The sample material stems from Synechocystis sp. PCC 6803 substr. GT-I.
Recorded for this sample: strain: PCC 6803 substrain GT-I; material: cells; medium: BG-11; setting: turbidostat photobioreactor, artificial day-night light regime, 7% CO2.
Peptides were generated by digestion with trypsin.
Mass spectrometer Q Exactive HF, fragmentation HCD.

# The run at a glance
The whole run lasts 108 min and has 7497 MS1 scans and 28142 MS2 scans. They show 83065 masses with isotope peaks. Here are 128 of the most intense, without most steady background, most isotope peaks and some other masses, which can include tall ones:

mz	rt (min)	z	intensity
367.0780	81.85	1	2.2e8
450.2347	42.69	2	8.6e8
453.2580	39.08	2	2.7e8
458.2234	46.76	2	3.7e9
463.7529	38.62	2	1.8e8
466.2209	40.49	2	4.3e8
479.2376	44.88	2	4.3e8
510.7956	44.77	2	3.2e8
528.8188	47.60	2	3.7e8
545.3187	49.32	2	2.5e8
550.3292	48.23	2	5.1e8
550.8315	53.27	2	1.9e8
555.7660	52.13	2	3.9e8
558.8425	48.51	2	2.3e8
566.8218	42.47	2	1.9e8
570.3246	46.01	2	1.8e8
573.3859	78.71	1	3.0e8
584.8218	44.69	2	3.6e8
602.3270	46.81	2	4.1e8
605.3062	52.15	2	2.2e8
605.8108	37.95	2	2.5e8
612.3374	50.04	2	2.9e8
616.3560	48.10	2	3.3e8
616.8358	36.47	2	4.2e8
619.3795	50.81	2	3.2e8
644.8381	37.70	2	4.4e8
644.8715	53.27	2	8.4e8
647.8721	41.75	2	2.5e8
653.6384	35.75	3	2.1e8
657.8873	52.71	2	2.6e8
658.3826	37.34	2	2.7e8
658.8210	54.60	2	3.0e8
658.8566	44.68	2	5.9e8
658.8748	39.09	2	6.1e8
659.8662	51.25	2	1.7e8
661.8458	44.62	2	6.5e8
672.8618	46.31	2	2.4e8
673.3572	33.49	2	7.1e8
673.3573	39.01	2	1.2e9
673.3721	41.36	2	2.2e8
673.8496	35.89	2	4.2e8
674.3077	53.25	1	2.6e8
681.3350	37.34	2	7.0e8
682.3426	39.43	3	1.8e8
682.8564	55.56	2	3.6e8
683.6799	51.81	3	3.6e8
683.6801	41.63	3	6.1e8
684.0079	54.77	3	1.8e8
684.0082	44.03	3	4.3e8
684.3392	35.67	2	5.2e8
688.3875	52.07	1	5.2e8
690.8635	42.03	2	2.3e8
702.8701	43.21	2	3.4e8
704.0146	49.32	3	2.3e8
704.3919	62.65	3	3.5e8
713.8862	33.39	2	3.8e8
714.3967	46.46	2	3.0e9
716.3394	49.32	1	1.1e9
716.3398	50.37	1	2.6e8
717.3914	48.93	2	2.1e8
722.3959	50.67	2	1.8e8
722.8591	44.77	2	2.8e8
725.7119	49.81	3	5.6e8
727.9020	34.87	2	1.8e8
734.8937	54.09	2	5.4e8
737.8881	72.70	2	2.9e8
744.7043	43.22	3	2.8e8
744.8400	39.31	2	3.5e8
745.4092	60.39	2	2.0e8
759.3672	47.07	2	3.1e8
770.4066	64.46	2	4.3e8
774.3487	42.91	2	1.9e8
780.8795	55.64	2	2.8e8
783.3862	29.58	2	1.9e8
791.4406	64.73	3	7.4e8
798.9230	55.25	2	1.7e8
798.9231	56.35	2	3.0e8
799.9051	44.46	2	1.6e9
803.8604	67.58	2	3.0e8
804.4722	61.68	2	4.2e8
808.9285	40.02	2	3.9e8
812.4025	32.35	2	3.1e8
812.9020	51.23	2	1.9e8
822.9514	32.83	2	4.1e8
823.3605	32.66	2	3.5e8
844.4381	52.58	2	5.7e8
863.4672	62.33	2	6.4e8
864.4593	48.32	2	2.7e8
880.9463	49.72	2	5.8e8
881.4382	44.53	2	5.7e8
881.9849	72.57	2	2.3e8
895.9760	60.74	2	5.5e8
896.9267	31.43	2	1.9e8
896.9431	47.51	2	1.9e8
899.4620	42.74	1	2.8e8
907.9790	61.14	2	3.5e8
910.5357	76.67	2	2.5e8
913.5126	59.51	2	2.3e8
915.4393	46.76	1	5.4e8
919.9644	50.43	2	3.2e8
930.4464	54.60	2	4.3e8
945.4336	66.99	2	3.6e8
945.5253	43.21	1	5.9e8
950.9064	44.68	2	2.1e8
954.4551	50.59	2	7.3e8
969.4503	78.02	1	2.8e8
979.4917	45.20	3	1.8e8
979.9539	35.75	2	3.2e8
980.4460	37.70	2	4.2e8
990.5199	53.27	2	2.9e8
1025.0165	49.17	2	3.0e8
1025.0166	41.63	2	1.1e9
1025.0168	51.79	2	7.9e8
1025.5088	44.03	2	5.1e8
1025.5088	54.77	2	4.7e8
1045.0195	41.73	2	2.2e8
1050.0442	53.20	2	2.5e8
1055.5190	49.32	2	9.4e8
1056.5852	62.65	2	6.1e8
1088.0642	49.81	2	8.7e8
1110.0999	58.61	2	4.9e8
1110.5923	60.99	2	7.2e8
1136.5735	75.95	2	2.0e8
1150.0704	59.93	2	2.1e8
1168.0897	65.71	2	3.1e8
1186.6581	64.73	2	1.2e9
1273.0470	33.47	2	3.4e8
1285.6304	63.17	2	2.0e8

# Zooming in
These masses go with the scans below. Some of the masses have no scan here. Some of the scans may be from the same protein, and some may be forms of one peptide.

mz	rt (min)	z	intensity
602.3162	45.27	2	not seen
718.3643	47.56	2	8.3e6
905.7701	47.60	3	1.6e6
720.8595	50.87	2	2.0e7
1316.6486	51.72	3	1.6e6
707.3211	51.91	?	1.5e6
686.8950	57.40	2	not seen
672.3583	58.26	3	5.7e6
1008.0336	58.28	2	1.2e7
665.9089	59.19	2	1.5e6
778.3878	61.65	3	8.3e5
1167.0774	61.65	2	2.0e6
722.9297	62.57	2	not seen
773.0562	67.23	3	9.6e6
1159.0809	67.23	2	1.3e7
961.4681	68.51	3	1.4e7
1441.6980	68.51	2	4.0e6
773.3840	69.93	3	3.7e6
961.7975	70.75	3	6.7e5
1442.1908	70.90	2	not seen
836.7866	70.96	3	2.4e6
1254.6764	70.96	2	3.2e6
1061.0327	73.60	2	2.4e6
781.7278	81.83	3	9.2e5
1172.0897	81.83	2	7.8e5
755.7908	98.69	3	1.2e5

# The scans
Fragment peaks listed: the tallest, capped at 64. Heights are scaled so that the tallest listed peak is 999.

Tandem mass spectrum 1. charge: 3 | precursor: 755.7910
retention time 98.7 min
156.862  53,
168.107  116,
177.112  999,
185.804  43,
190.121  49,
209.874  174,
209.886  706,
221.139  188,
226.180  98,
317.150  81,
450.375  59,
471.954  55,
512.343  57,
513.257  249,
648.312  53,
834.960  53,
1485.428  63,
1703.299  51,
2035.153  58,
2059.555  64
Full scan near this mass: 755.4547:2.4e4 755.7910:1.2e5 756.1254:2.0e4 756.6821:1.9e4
Proposed sequence: unassigned

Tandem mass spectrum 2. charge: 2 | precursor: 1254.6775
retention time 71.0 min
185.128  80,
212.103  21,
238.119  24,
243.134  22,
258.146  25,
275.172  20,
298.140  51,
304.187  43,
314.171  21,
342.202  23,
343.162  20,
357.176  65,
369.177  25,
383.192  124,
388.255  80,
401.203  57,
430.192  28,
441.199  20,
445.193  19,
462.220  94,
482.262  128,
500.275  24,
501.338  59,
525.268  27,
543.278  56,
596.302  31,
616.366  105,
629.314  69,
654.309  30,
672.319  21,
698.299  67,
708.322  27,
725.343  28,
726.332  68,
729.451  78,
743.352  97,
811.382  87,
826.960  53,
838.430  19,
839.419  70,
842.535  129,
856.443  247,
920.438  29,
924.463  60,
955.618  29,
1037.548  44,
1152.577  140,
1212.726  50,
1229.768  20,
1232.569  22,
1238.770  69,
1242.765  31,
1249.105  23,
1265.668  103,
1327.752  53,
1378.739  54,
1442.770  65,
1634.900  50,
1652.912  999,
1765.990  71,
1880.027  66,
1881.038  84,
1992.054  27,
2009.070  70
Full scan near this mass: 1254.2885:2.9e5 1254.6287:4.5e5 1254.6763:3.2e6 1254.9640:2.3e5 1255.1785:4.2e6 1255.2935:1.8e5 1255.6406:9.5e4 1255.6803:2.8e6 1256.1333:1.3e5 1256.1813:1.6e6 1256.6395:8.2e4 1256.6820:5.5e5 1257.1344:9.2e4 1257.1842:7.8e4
Proposed sequence: AIESVENLPLDDQEILLDIIQK
Confidence: secure, 99%
Peak labels: 185.128 (b2) | 243.134 (int. IE) | 258.146 (y2-NH3) | 275.172 (y2) | 314.171 (b3) | 342.202 (int. LLD) | 343.162 (int. VEN) | 357.176 (int. ENL) | 383.192 (b4-H2O) | 388.255 (y3) | 401.203 (b4) | 430.192 (int. SVEN) | 441.199 (int. PLDD) | 445.193 (int. ESVE) | 482.262 (b5-H2O) | 500.275 (b5) | 501.338 (y4) | 616.366 (y5) | 629.314 (b6) | 698.299 (int. PLDDQE) | 725.343 (b7-H2O) | 726.332 (b7-NH3) | 729.451 (y6) | 743.352 (b7) | 826.960 (y14++) | 838.430 (b8-H2O) | 839.419 (b8-NH3) | 842.535 (y7) | 856.443 (b8) | 955.618 (y8) | 1212.726 (y10) | 1327.752 (y11) | 1442.770 (y12) | 1634.900 (y14-H2O) | 1652.912 (y14) | 1765.990 (y15) | 1880.027 (y16) | 1881.038 (y16 M+1) | 1992.054 (y17-NH3) | 2009.070 (y17)

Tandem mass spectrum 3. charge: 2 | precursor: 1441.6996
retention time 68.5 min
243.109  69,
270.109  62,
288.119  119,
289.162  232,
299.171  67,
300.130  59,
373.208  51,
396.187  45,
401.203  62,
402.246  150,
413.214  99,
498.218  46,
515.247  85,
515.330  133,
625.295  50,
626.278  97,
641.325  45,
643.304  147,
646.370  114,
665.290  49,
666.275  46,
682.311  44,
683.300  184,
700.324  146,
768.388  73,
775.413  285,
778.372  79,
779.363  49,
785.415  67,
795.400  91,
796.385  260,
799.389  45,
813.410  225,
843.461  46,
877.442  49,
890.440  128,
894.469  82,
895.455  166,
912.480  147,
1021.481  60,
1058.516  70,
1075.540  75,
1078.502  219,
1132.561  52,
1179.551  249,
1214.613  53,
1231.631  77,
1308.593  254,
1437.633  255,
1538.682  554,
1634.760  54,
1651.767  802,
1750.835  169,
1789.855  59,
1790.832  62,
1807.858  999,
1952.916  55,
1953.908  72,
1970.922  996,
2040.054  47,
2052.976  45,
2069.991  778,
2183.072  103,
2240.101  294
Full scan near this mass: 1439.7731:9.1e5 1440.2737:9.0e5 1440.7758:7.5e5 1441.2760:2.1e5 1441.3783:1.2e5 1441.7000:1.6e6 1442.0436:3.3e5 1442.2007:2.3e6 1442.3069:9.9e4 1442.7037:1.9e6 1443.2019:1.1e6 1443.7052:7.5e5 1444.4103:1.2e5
Proposed sequence: ATDLNQGIVYGVLTEETGMDEMLINR
Confidence: secure, 99%
Peak labels: 243.109 (int. NQ) | 270.109 (b3-H2O) | 288.119 (b3) | 289.162 (y2) | 299.171 (int. QGI) | 300.130 (int. NQG) | 373.208 (a4) | 401.203 (b4) | 402.246 (y3) | 413.214 (int. LNQG) | 498.218 (b5-NH3) | 515.247 (b5) | 515.330 (y4) | 625.295 (b6-H2O) | 626.278 (b6-NH3) | 643.304 (b6) | 646.370 (y5) | 682.311 (b7-H2O) | 683.300 (b7-NH3) | 700.324 (b7) | 775.413 (y6) | 785.415 (a8) | 795.400 (b8-H2O) | 796.385 (b8-NH3) | 813.410 (b8) | 890.440 (y7) | 894.469 (b9-H2O) | 895.455 (b9-NH3) | 912.480 (b9) | 1021.481 (y8) | 1058.516 (b10-NH3) | 1075.540 (b10) | 1078.502 (y9) | 1132.561 (b11) | 1179.551 (y10) | 1214.613 (b12-NH3) | 1231.631 (b12) | 1308.593 (y11) | 1437.633 (y12) | 1538.682 (y13) | 1651.767 (y14) | 1750.835 (y15) | 1789.855 (y16-H2O) | 1790.832 (y16-NH3) | 1807.858 (y16) | 1952.916 (y17-H2O) | 1953.908 (y17-NH3) | 1970.922 (y17) | 2052.976 (y18-NH3) | 2069.991 (y18) | 2183.072 (y19) | 2240.101 (y20)

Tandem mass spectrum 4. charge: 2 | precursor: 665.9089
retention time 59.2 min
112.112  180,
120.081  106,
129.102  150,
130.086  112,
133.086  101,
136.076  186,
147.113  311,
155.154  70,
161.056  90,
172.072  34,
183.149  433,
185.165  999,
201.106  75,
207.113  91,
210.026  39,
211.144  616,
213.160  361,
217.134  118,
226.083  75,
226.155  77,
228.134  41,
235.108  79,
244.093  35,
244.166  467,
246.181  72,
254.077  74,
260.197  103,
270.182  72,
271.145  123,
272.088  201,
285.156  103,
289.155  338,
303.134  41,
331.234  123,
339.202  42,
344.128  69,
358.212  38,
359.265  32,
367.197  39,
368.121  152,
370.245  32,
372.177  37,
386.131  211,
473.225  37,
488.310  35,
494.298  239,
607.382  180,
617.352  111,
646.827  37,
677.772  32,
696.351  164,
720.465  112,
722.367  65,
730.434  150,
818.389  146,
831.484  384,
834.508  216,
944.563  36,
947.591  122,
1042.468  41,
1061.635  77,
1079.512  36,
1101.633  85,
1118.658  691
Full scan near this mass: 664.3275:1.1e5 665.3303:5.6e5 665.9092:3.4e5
Proposed sequence: VLGNLNLLYALK
Confidence: secure, 99%
Peak labels: 129.102 (y1-H2O) | 130.086 (y1-NH3) | 136.076 (Y immonium) | 147.113 (y1) | 172.072 (int. GN) | 185.165 (a2) | 207.113 (int. YA-CO) | 213.160 (b2) | 228.134 (int. NL) | 235.108 (int. YA) | 260.197 (y2) | 270.182 (b3) | 285.156 (int. LGN) | 331.234 (y3) | 367.197 (b4-NH3) | 494.298 (y4) | 607.382 (y5) | 720.465 (y6) | 834.508 (y7) | 947.591 (y8) | 1061.635 (y9) | 1101.633 (y10-NH3) | 1118.658 (y10)

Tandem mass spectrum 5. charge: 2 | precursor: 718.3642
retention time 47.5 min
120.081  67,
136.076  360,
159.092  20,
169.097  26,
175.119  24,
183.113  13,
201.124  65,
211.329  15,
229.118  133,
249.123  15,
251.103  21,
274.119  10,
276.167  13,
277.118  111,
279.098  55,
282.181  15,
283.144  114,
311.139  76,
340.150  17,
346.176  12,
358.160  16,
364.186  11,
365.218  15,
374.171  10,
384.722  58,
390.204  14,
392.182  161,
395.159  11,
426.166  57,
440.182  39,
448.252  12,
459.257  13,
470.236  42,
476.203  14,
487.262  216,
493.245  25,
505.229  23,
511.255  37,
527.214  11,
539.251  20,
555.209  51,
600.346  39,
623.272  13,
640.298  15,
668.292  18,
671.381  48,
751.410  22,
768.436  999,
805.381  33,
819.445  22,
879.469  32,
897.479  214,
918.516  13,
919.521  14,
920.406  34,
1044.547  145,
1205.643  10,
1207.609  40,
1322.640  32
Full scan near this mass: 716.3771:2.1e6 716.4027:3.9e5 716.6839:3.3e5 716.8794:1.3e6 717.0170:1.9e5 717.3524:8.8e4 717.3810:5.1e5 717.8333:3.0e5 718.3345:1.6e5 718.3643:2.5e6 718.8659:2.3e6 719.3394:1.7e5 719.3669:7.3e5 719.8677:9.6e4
Proposed sequence: IDYFEPALPNTR
Confidence: secure, 99%
Peak labels: 120.081 (F immonium) | 136.076 (Y immonium) | 169.097 (int. PA) | 175.119 (y1) | 201.124 (a2) | 229.118 (b2) | 249.123 (int. FE-CO) | 251.103 (int. DY-CO) | 276.167 (y2) | 277.118 (int. FE) | 279.098 (int. DY) | 282.181 (int. PAL) | 283.144 (int. YF-CO) | 311.139 (int. YF) | 364.186 (a3) | 374.171 (b3-H2O) | 384.722 (y7++) | 392.182 (b3) | 426.166 (int. DYF) | 440.182 (int. YFE) | 470.236 (y4-NH3) | 487.262 (y4) | 511.255 (a4) | 539.251 (b4) | 555.209 (int. DYFE) | 600.346 (y5) | 640.298 (a5) | 668.292 (b5) | 671.381 (y6) | 751.410 (y7-NH3) | 768.436 (y7) | 879.469 (y8-H2O) | 897.479 (y8) | 1044.547 (y9) | 1207.609 (y10) | 1322.640 (y11)

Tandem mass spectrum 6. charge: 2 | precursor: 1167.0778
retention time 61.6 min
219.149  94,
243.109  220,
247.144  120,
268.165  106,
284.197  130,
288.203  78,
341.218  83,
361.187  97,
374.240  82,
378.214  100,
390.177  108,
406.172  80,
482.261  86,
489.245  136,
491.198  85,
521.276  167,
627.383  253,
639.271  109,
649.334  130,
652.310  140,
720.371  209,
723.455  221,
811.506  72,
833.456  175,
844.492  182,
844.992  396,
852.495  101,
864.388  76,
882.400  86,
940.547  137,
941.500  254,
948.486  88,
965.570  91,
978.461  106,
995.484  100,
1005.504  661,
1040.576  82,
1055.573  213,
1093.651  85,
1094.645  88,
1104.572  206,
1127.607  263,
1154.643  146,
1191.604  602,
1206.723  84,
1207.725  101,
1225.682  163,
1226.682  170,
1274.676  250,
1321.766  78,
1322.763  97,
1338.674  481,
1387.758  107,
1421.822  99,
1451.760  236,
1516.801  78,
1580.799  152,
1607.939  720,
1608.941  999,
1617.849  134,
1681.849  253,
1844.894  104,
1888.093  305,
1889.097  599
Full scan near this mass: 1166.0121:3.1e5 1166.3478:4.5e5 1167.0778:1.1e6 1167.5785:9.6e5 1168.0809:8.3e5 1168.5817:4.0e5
Proposed sequence: VFNQYTELFSVGDLAQM(ox)VQK
Confidence: secure, 99%
Peak labels: 219.149 (a2) | 247.144 (b2) | 361.187 (b3) | 374.240 (y3) | 390.177 (int. FNQ) | 406.172 (int. NQY) | 489.245 (b4) | 521.276 (y4) | 649.334 (y5) | 652.310 (b5) | 720.371 (y6) | 833.456 (y7) | 864.388 (b7-H2O) | 882.400 (b7) | 941.500 (y9-CH4SO) | 948.486 (y8) | 978.461 (b8-NH3) | 995.484 (b8) | 1005.504 (y9) | 1040.576 (y10-CH4SO) | 1104.572 (y10) | 1127.607 (y11-CH4SO) | 1191.604 (y11) | 1274.676 (y12-CH4SO) | 1338.674 (y12) | 1387.758 (y13-CH4SO) | 1451.760 (y13) | 1516.801 (y14-CH4SO) | 1580.799 (y14) | 1617.849 (y15-CH4SO) | 1681.849 (y15)

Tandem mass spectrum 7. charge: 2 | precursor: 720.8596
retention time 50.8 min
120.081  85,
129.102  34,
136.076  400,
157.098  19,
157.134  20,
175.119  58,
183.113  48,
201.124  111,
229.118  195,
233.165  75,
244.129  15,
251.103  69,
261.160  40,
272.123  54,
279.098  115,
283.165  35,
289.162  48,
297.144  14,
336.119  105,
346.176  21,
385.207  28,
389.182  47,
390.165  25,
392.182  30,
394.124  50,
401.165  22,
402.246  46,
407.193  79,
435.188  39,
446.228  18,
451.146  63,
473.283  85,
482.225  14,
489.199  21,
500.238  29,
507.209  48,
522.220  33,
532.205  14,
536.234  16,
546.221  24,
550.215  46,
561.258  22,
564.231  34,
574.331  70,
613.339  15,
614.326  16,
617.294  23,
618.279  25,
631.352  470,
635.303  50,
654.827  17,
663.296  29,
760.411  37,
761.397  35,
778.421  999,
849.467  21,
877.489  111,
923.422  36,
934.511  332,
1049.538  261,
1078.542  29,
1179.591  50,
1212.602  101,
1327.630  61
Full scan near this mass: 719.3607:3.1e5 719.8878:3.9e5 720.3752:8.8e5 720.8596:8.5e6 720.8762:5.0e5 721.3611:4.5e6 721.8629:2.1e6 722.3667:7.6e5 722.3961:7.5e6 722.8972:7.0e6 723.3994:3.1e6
Proposed sequence: LDYDGVFGTALNR
Confidence: secure, 99%
Peak labels: 120.081 (F immonium) | 129.102 (int. GV-CO) | 136.076 (Y immonium) | 157.098 (int. GV) | 175.119 (y1) | 201.124 (a2) | 229.118 (b2) | 251.103 (int. DY-CO) | 272.123 (int. DGV) | 279.098 (int. DY) | 289.162 (y2) | 336.119 (int. YDG) | 392.182 (b3) | 394.124 (int. DYD) | 402.246 (y3) | 435.188 (int. YDGV) | 451.146 (int. DYDG) | 473.283 (y4) | 489.199 (b4-H2O) | 507.209 (b4) | 536.234 (a5) | 546.221 (b5-H2O) | 564.231 (b5) | 574.331 (y5) | 613.339 (y6-H2O) | 614.326 (y6-NH3) | 631.352 (y6) | 635.303 (a6) | 663.296 (b6) | 760.411 (y7-H2O) | 761.397 (y7-NH3) | 778.421 (y7) | 877.489 (y8) | 934.511 (y9) | 1049.538 (y10) | 1212.602 (y11) | 1327.630 (y12)

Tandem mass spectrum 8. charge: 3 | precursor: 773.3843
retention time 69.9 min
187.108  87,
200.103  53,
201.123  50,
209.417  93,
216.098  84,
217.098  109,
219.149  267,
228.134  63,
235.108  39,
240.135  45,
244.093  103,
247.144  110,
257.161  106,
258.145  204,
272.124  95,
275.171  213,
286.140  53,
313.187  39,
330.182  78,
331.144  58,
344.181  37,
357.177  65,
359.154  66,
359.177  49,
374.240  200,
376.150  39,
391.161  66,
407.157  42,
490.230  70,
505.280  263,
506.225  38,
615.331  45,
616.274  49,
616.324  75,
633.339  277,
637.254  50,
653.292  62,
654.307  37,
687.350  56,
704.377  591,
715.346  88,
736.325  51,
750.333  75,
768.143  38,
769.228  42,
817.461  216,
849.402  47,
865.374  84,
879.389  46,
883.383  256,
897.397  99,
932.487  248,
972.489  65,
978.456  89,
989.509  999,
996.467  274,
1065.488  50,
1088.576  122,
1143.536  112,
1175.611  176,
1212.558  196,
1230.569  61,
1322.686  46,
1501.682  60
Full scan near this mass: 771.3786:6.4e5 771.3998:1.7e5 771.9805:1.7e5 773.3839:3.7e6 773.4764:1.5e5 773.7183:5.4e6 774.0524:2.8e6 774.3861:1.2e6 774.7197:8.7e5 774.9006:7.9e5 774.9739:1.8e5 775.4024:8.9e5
Proposed sequence: VFN(deam)QYTELFSVGDLAQMVQK
Confidence: favoured, 80%
Alternative assignments: VFNQ(deam)YTELFSVGDLAQMVQK (outside chance, 15%)
Peak labels, taking the likeliest candidate: 187.108 (int. SV) | 200.103 (int. AQ) | 216.098 (int. N(deam)Q-CO) | 217.098 (int. FS-H2O) | 219.149 (a2) | 228.134 (int. VQ) | 235.108 (int. FS) | 244.093 (int. N(deam)Q) | 247.144 (b2) | 257.161 (y2-H2O) | 258.145 (y2-NH3) | 272.124 (int. VGD) | 275.171 (y2) | 286.140 (int. GDL) | 313.187 (int. LAQ) | 331.144 (int. AQM) | 344.181 (y6-NH3++) | 357.177 (int. GDLA) | 359.154 (int. SVGD) | 359.177 (int. QMV) | 374.240 (y3) | 391.161 (int. FN(deam)Q) | 407.157 (int. N(deam)QY) | 490.230 (b4) | 505.280 (y4) | 633.339 (y5) | 653.292 (b5) | 687.350 (y6-NH3) | 704.377 (y6) | 736.325 (b6-H2O) | 817.461 (y7) | 865.374 (b7-H2O) | 883.383 (b7) | 932.487 (y8) | 972.489 (y9-NH3) | 978.456 (b8-H2O) | 989.509 (y9) | 996.467 (b8) | 1088.576 (y10) | 1143.536 (b9) | 1175.611 (y11) | 1212.558 (b10-H2O) | 1230.569 (b10) | 1322.686 (y12) | 1501.682 (b13)

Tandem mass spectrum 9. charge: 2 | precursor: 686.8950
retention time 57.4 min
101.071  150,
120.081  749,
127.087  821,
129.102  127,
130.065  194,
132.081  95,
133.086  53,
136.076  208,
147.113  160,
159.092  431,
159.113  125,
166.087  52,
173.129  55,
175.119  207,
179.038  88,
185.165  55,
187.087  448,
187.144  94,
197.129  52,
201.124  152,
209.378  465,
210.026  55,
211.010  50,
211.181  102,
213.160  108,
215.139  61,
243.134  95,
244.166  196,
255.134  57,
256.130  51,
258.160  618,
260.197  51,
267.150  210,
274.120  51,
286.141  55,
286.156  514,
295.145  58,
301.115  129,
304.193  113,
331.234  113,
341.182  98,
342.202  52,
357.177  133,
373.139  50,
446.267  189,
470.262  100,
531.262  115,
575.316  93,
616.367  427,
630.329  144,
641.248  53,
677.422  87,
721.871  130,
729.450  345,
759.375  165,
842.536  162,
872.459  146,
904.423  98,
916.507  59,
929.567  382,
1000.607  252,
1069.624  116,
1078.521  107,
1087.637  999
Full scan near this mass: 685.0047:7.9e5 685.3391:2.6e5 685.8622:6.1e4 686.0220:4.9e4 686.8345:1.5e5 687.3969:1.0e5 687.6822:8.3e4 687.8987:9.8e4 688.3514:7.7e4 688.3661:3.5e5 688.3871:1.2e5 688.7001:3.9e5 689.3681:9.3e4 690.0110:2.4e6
Proposed sequence: VWSASLLGIDAIK
Confidence: secure, 99%
Peak labels: 129.102 (y1-H2O) | 147.113 (y1) | 159.092 (W immonium) | 173.129 (int. SL-CO) | 201.124 (int. SL) | 258.160 (a2) | 260.197 (y2) | 274.120 (int. WS) | 286.141 (int. GID) | 286.156 (b2) | 331.234 (y3) | 357.177 (int. GIDA) | 446.267 (y4) | 531.262 (b5) | 616.367 (y6) | 729.450 (y7) | 842.536 (y8) | 929.567 (y9) | 1000.607 (y10) | 1069.624 (y11-H2O) | 1087.637 (y11)

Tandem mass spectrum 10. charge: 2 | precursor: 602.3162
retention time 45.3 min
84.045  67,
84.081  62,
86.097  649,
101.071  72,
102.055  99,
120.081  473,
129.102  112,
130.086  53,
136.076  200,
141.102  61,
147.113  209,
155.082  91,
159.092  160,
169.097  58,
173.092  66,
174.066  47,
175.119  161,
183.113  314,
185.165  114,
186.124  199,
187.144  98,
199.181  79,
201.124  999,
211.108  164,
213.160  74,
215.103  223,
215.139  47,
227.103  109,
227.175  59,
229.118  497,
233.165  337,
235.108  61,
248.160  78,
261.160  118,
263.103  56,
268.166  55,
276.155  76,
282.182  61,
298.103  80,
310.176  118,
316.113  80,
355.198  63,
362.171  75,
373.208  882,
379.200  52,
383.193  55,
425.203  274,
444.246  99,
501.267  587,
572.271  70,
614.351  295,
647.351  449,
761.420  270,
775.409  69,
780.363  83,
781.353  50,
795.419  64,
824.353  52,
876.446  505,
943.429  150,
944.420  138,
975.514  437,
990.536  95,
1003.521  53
Proposed sequence: EVVDFLGAPEK
Confidence: secure, 99%
Peak labels: 84.045 (E-H2O immonium) | 84.081 (K-NH3 immonium) | 86.097 (L/I immonium) | 102.055 (a1) | 120.081 (F immonium) | 129.102 (y1-H2O) | 130.086 (y1-NH3) | 141.102 (int. AP-CO) | 147.113 (y1) | 169.097 (int. AP) | 201.124 (a2) | 211.108 (b2-H2O) | 215.103 (int. VD) | 227.103 (int. PE) | 229.118 (b2) | 233.165 (int. FL-CO) | 235.108 (int. DF-CO) | 261.160 (int. FL) | 263.103 (int. DF) | 276.155 (y2) | 310.176 (b3-H2O) | 355.198 (y3-H2O) | 362.171 (int. VDF) | 373.208 (y3) | 425.203 (b4-H2O) | 444.246 (y4) | 501.267 (y5) | 572.271 (b5-H2O) | 614.351 (y6) | 761.420 (y7) | 876.446 (y8) | 975.514 (y9)

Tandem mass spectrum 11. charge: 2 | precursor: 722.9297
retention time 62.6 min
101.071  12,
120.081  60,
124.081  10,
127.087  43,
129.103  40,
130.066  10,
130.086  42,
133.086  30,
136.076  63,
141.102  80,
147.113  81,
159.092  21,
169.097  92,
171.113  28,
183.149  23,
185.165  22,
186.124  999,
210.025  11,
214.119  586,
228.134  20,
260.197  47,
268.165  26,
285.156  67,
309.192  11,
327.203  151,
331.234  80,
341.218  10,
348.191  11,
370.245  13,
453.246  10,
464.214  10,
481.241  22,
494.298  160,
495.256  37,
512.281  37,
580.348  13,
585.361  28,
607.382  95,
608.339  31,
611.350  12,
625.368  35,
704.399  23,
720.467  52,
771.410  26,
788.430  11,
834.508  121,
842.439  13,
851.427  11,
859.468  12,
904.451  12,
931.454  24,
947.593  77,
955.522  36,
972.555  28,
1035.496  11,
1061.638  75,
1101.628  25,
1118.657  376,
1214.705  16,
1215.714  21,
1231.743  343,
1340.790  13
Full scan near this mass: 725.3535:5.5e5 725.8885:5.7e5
Relative to scan 4, the neutral mass is about 114.04 Da heavier. Recurring here: scan 4's y3, y4, y5, y6, y7, y8, y9 and y10. Moved by the same mass: scan 4's b2 to 327.203 (b3 here).
Proposed sequence: NVLGNLNLLYALK
Confidence: secure, 99%
Peak labels: 129.103 (y1-H2O) | 130.086 (y1-NH3) | 136.076 (Y immonium) | 147.113 (y1) | 171.113 (int. LG) | 186.124 (a2) | 214.119 (b2) | 228.134 (int. NL) | 260.197 (y2) | 285.156 (int. LGN) | 309.192 (b3-H2O) | 327.203 (b3) | 331.234 (y3) | 341.218 (int. LNL) | 348.191 (int. LYA) | 481.241 (b5-NH3) | 494.298 (y4) | 607.382 (y5) | 611.350 (b6) | 720.467 (y6) | 834.508 (y7) | 947.593 (y8) | 1061.638 (y9) | 1101.628 (y10-NH3) | 1118.657 (y10) | 1214.705 (y11-NH3) | 1215.714 (y11-NH3 M+1) | 1231.743 (y11)

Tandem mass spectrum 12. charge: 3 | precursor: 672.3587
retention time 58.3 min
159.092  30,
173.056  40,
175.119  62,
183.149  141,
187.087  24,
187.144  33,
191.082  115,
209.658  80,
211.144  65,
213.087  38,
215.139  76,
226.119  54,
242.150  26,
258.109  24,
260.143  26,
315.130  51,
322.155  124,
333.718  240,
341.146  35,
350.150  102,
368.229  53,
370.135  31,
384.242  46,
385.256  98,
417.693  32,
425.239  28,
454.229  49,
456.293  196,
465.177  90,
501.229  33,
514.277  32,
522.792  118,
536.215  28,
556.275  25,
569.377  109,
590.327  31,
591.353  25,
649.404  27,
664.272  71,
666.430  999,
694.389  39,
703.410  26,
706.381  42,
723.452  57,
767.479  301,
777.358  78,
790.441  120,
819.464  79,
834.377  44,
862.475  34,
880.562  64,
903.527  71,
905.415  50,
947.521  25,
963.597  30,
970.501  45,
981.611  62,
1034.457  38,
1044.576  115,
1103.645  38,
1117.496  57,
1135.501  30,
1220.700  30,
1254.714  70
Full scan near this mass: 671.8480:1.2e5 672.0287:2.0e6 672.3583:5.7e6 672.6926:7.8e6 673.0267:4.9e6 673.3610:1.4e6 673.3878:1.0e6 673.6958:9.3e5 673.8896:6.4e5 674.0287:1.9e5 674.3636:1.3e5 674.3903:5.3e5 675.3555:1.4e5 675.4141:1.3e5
Proposed sequence: YWDAQLGAETLTPIAPIR
Confidence: secure, 99%
Peak labels: 159.092 (W immonium) | 175.119 (y1) | 183.149 (int. PI-CO) | 187.144 (int. TL-CO) | 211.144 (int. PI) | 215.139 (int. TL) | 242.150 (int. QL) | 258.109 (int. GAE) | 315.130 (int. DAQ) | 322.155 (a2) | 333.718 (y6++) | 350.150 (b2) | 368.229 (y3-NH3) | 384.242 (y7++) | 385.256 (y3) | 456.293 (y4) | 465.177 (b3) | 536.215 (b4) | 569.377 (y5) | 591.353 (y11++) | 649.404 (y6-NH3) | 664.272 (b5) | 666.430 (y6) | 767.479 (y7) | 777.358 (b6) | 834.377 (b7) | 880.562 (y8) | 905.415 (b8) | 963.597 (y9-H2O) | 981.611 (y9) | 1034.457 (b9) | 1117.496 (b10-H2O) | 1135.501 (b10) | 1220.700 (y12-H2O)

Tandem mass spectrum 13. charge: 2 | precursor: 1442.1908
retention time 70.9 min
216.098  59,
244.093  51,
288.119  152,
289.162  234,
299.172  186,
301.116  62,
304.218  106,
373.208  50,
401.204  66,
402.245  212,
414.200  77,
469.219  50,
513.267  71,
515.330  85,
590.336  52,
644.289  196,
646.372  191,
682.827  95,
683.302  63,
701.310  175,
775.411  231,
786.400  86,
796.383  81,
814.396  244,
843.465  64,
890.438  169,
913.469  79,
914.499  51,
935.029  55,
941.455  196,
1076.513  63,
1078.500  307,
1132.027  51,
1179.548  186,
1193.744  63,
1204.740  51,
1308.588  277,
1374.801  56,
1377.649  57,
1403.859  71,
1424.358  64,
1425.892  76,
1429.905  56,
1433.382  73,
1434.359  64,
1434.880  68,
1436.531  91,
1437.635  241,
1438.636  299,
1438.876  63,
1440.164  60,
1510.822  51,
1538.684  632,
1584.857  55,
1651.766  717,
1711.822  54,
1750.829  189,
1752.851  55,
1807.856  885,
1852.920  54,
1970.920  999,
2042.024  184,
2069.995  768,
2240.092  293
Compared with scan 3, this peptide measures about 0.98 Da heavier. The peaks in common include that scan's y12, y13, y14, y15, y16, y17, y18 and y20. Shifted by that mass: scan 3's b6 to 644.289, b7 to 701.310, b8 to 814.396, b9 to 913.469.
Proposed sequence: ATDLN(deam)QGIVYGVLTEETGMDEMLINR
Confidence: favoured, 75%
Alternative assignments: ATDLNQ(deam)GIVYGVLTEETGMDEMLINR (outside chance, 25%)
Peak labels, taking the likeliest candidate: 216.098 (int. N(deam)Q-CO) | 244.093 (int. N(deam)Q) | 288.119 (b3) | 289.162 (y2) | 299.172 (int. QGI) | 301.116 (int. N(deam)QG) | 373.208 (a4) | 401.204 (b4) | 402.245 (y3) | 414.200 (int. LN(deam)QG) | 515.330 (y4) | 644.289 (b6) | 646.372 (y5) | 683.302 (b7-H2O) | 701.310 (b7) | 775.411 (y6) | 786.400 (a8) | 796.383 (b8-H2O) | 814.396 (b8) | 890.438 (y7) | 913.469 (b9) | 1078.500 (y9) | 1179.548 (y10) | 1308.588 (y11) | 1437.635 (y12) | 1438.636 (y12 M+1) | 1538.684 (y13) | 1651.766 (y14) | 1750.829 (y15) | 1807.856 (y16) | 1970.920 (y17) | 2069.995 (y18) | 2240.092 (y20)

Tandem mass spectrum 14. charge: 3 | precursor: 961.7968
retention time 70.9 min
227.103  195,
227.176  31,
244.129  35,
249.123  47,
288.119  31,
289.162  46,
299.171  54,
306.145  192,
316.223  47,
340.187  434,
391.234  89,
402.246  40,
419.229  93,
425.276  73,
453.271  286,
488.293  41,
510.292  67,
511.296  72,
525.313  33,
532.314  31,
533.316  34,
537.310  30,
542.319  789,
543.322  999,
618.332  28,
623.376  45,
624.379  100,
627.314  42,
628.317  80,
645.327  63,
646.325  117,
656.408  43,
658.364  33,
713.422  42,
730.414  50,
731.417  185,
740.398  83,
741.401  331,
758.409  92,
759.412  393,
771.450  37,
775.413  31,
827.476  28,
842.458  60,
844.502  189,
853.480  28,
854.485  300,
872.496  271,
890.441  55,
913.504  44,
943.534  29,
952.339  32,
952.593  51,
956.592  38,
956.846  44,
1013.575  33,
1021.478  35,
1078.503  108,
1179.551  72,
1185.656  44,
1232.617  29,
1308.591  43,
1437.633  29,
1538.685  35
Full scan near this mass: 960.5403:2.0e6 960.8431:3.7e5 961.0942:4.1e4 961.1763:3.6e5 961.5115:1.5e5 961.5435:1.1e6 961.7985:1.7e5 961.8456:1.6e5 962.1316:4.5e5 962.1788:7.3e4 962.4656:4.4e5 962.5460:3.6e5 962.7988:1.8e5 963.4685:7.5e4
Compared with scan 3, the neutral mass is about 0.98 Da heavier. Shared peaks include scan 3's y6, y7, y8, y9, y10, y11, y12 and y13. Moved by the same mass: that scan's b12 to 1232.617.
Proposed sequence: ATDLN(deam)QGIVYGVLTEETGMDEMLINR
Confidence: favoured, 65%
Alternative assignments: ATDLNQ(deam)GIVYGVLTEETGMDEMLINR (outside chance, 15%)
Peak labels, taking the likeliest candidate: 288.119 (b3) | 289.162 (y2) | 402.246 (y3) | 775.413 (y6) | 890.441 (y7) | 1021.478 (y8) | 1078.503 (y9) | 1179.551 (y10) | 1232.617 (b12) | 1308.591 (y11) | 1437.633 (y12) | 1538.685 (y13)

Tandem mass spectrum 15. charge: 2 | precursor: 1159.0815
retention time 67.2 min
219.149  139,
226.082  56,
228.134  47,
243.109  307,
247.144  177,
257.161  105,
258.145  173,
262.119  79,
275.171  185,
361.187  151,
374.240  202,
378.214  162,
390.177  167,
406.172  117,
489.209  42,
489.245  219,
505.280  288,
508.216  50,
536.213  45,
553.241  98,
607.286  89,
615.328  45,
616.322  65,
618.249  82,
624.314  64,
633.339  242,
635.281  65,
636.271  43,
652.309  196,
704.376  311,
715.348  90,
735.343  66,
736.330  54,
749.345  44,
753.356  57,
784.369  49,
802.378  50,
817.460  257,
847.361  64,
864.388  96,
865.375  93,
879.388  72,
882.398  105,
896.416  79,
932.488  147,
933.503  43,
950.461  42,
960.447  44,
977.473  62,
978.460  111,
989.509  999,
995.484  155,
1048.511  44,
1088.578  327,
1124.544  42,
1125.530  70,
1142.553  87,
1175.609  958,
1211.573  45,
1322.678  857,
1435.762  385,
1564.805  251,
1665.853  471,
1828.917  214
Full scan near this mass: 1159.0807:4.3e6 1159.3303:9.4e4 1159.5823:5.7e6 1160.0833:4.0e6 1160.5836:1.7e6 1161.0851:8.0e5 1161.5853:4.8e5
Against scan 6, this peptide measures about 15.99 Da lighter. Shared peaks include scan 6's b2, b3, b4, b5, b7, b8 and y3. Moved by the same mass: that scan's y4 to 505.280, y5 to 633.339, y6 to 704.376, y7 to 817.460, y8 to 932.488.
Proposed sequence: VFNQYTELFSVGDLAQMVQK
Confidence: secure, 99%
Peak labels: 219.149 (a2) | 228.134 (int. VQ) | 243.109 (int. NQ) | 247.144 (b2) | 257.161 (y2-H2O) | 258.145 (y2-NH3) | 262.119 (int. FN) | 275.171 (y2) | 361.187 (b3) | 374.240 (y3) | 390.177 (int. FNQ) | 406.172 (int. NQY) | 489.245 (b4) | 505.280 (y4) | 553.241 (int. FNQY) | 624.314 (a5) | 633.339 (y5) | 635.281 (b5-NH3) | 652.309 (b5) | 704.376 (y6) | 735.343 (b6-H2O) | 736.330 (b6-NH3) | 753.356 (b6) | 817.460 (y7) | 864.388 (b7-H2O) | 865.375 (b7-NH3) | 882.398 (b7) | 932.488 (y8) | 977.473 (b8-H2O) | 978.460 (b8-NH3) | 989.509 (y9) | 995.484 (b8) | 1088.578 (y10) | 1124.544 (b9-H2O) | 1125.530 (b9-NH3) | 1142.553 (b9) | 1175.609 (y11) | 1211.573 (b10-H2O) | 1322.678 (y12) | 1435.762 (y13) | 1564.805 (y14) | 1665.853 (y15) | 1828.917 (y16)

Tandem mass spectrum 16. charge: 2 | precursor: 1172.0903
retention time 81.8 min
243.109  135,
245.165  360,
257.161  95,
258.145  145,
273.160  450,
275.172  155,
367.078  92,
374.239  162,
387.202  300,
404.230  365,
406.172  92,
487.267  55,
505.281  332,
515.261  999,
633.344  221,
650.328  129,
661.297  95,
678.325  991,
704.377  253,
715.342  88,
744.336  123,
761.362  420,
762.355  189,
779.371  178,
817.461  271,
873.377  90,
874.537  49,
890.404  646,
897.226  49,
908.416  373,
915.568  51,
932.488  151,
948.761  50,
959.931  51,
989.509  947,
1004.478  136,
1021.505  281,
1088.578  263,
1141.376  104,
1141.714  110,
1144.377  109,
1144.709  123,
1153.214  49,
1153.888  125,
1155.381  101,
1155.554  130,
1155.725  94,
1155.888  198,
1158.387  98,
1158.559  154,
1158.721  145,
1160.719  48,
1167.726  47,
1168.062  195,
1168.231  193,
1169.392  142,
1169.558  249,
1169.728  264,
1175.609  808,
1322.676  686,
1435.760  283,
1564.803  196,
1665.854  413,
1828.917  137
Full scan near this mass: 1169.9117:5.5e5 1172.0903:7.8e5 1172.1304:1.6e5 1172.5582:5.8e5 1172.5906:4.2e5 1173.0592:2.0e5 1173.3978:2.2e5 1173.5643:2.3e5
Against scan 15, this peptide measures about 26.02 Da heavier. Recurring here: scan 15's y9, y10, y11, y12, y13, y14, y15 and y16. Moved by the same mass: that scan's b2 to 273.160, b3 to 387.202, b4 to 515.261, b5 to 678.325, b6 to 779.371.
Proposed sequence: (+26)-VFNQYTELFSVGDLAQMVQK
Confidence: probable, 85%
Peak labels: 243.109 (int. NQ) | 245.165 (a2) | 257.161 (y2-H2O) | 258.145 (y2-NH3) | 273.160 (b2) | 275.172 (y2) | 374.239 (y3) | 387.202 (b3) | 406.172 (int. NQY) | 487.267 (y4-H2O) | 505.281 (y4) | 515.261 (b4) | 633.344 (y5) | 650.328 (a5) | 661.297 (b5-NH3) | 678.325 (b5) | 704.377 (y6) | 761.362 (b6-H2O) | 779.371 (b6) | 817.461 (y7) | 890.404 (b7-H2O) | 908.416 (b7) | 932.488 (y8) | 989.509 (y9) | 1004.478 (b8-NH3) | 1021.505 (b8) | 1088.578 (y10) | 1175.609 (y11) | 1322.676 (y12) | 1435.760 (y13) | 1564.803 (y14) | 1665.854 (y15) | 1828.917 (y16)

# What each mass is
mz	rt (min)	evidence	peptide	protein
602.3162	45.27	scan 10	EVVDFLGAPEK	Slr0904 protein (Q55372)
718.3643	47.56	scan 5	IDYFEPALPNTR	Slr0443 protein (P74379)
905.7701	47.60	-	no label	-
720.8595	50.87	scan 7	LDYDGVFGTALNR	sqdB
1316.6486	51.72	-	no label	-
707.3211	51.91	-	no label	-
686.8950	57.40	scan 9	VWSASLLGIDAIK	Slr0904 protein (Q55372)
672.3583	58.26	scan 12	YWDAQLGAETLTPIAPIR	sqdB
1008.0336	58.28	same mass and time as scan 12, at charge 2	YWDAQLGAETLTPIAPIR	sqdB
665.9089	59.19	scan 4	VLGNLNLLYALK	sqdB
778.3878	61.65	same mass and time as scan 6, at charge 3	VFNQYTELFSVGDLAQM(ox)VQK	sqdB
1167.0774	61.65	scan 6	VFNQYTELFSVGDLAQM(ox)VQK	sqdB
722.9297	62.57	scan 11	NVLGNLNLLYALK	sqdB
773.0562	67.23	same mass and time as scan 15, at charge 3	VFNQYTELFSVGDLAQMVQK	sqdB
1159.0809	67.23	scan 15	VFNQYTELFSVGDLAQMVQK	sqdB
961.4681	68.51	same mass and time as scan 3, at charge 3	ATDLNQGIVYGVLTEETGMDEMLINR	sqdB
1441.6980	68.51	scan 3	ATDLNQGIVYGVLTEETGMDEMLINR	sqdB
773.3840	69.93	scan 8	VFN(deam)QYTELFSVGDLAQMVQK (site uncertain)	sqdB
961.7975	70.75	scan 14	ATDLN(deam)QGIVYGVLTEETGMDEMLINR (site uncertain)	sqdB
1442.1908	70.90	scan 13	ATDLN(deam)QGIVYGVLTEETGMDEMLINR (site uncertain)	sqdB
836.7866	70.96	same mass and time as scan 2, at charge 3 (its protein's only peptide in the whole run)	AIESVENLPLDDQEILLDIIQK	Ssl2920 protein (P72995) (rests on one peptide)
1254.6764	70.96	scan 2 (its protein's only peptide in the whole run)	AIESVENLPLDDQEILLDIIQK	Ssl2920 protein (P72995) (rests on one peptide)
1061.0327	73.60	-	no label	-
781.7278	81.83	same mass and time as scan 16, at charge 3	(+26)-VFNQYTELFSVGDLAQMVQK	sqdB
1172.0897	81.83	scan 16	(+26)-VFNQYTELFSVGDLAQMVQK	sqdB
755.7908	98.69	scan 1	no label	-

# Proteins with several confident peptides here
- Scans 3, 4, 6, 7, 8, 11, 12, 13, 14, 15 and 16: 6 peptides of Sulfolipid biosynthesis protein SqdB (sqdB, P73128). These scans cover residues 37-54, 119-131, 203-241 and 289-308 of its 383 residues.
- Scans 9 and 10: 2 peptides of Slr0904 protein (slr0904, Q55372). These scans cover residues 5-17 and 162-172 of its 509 residues.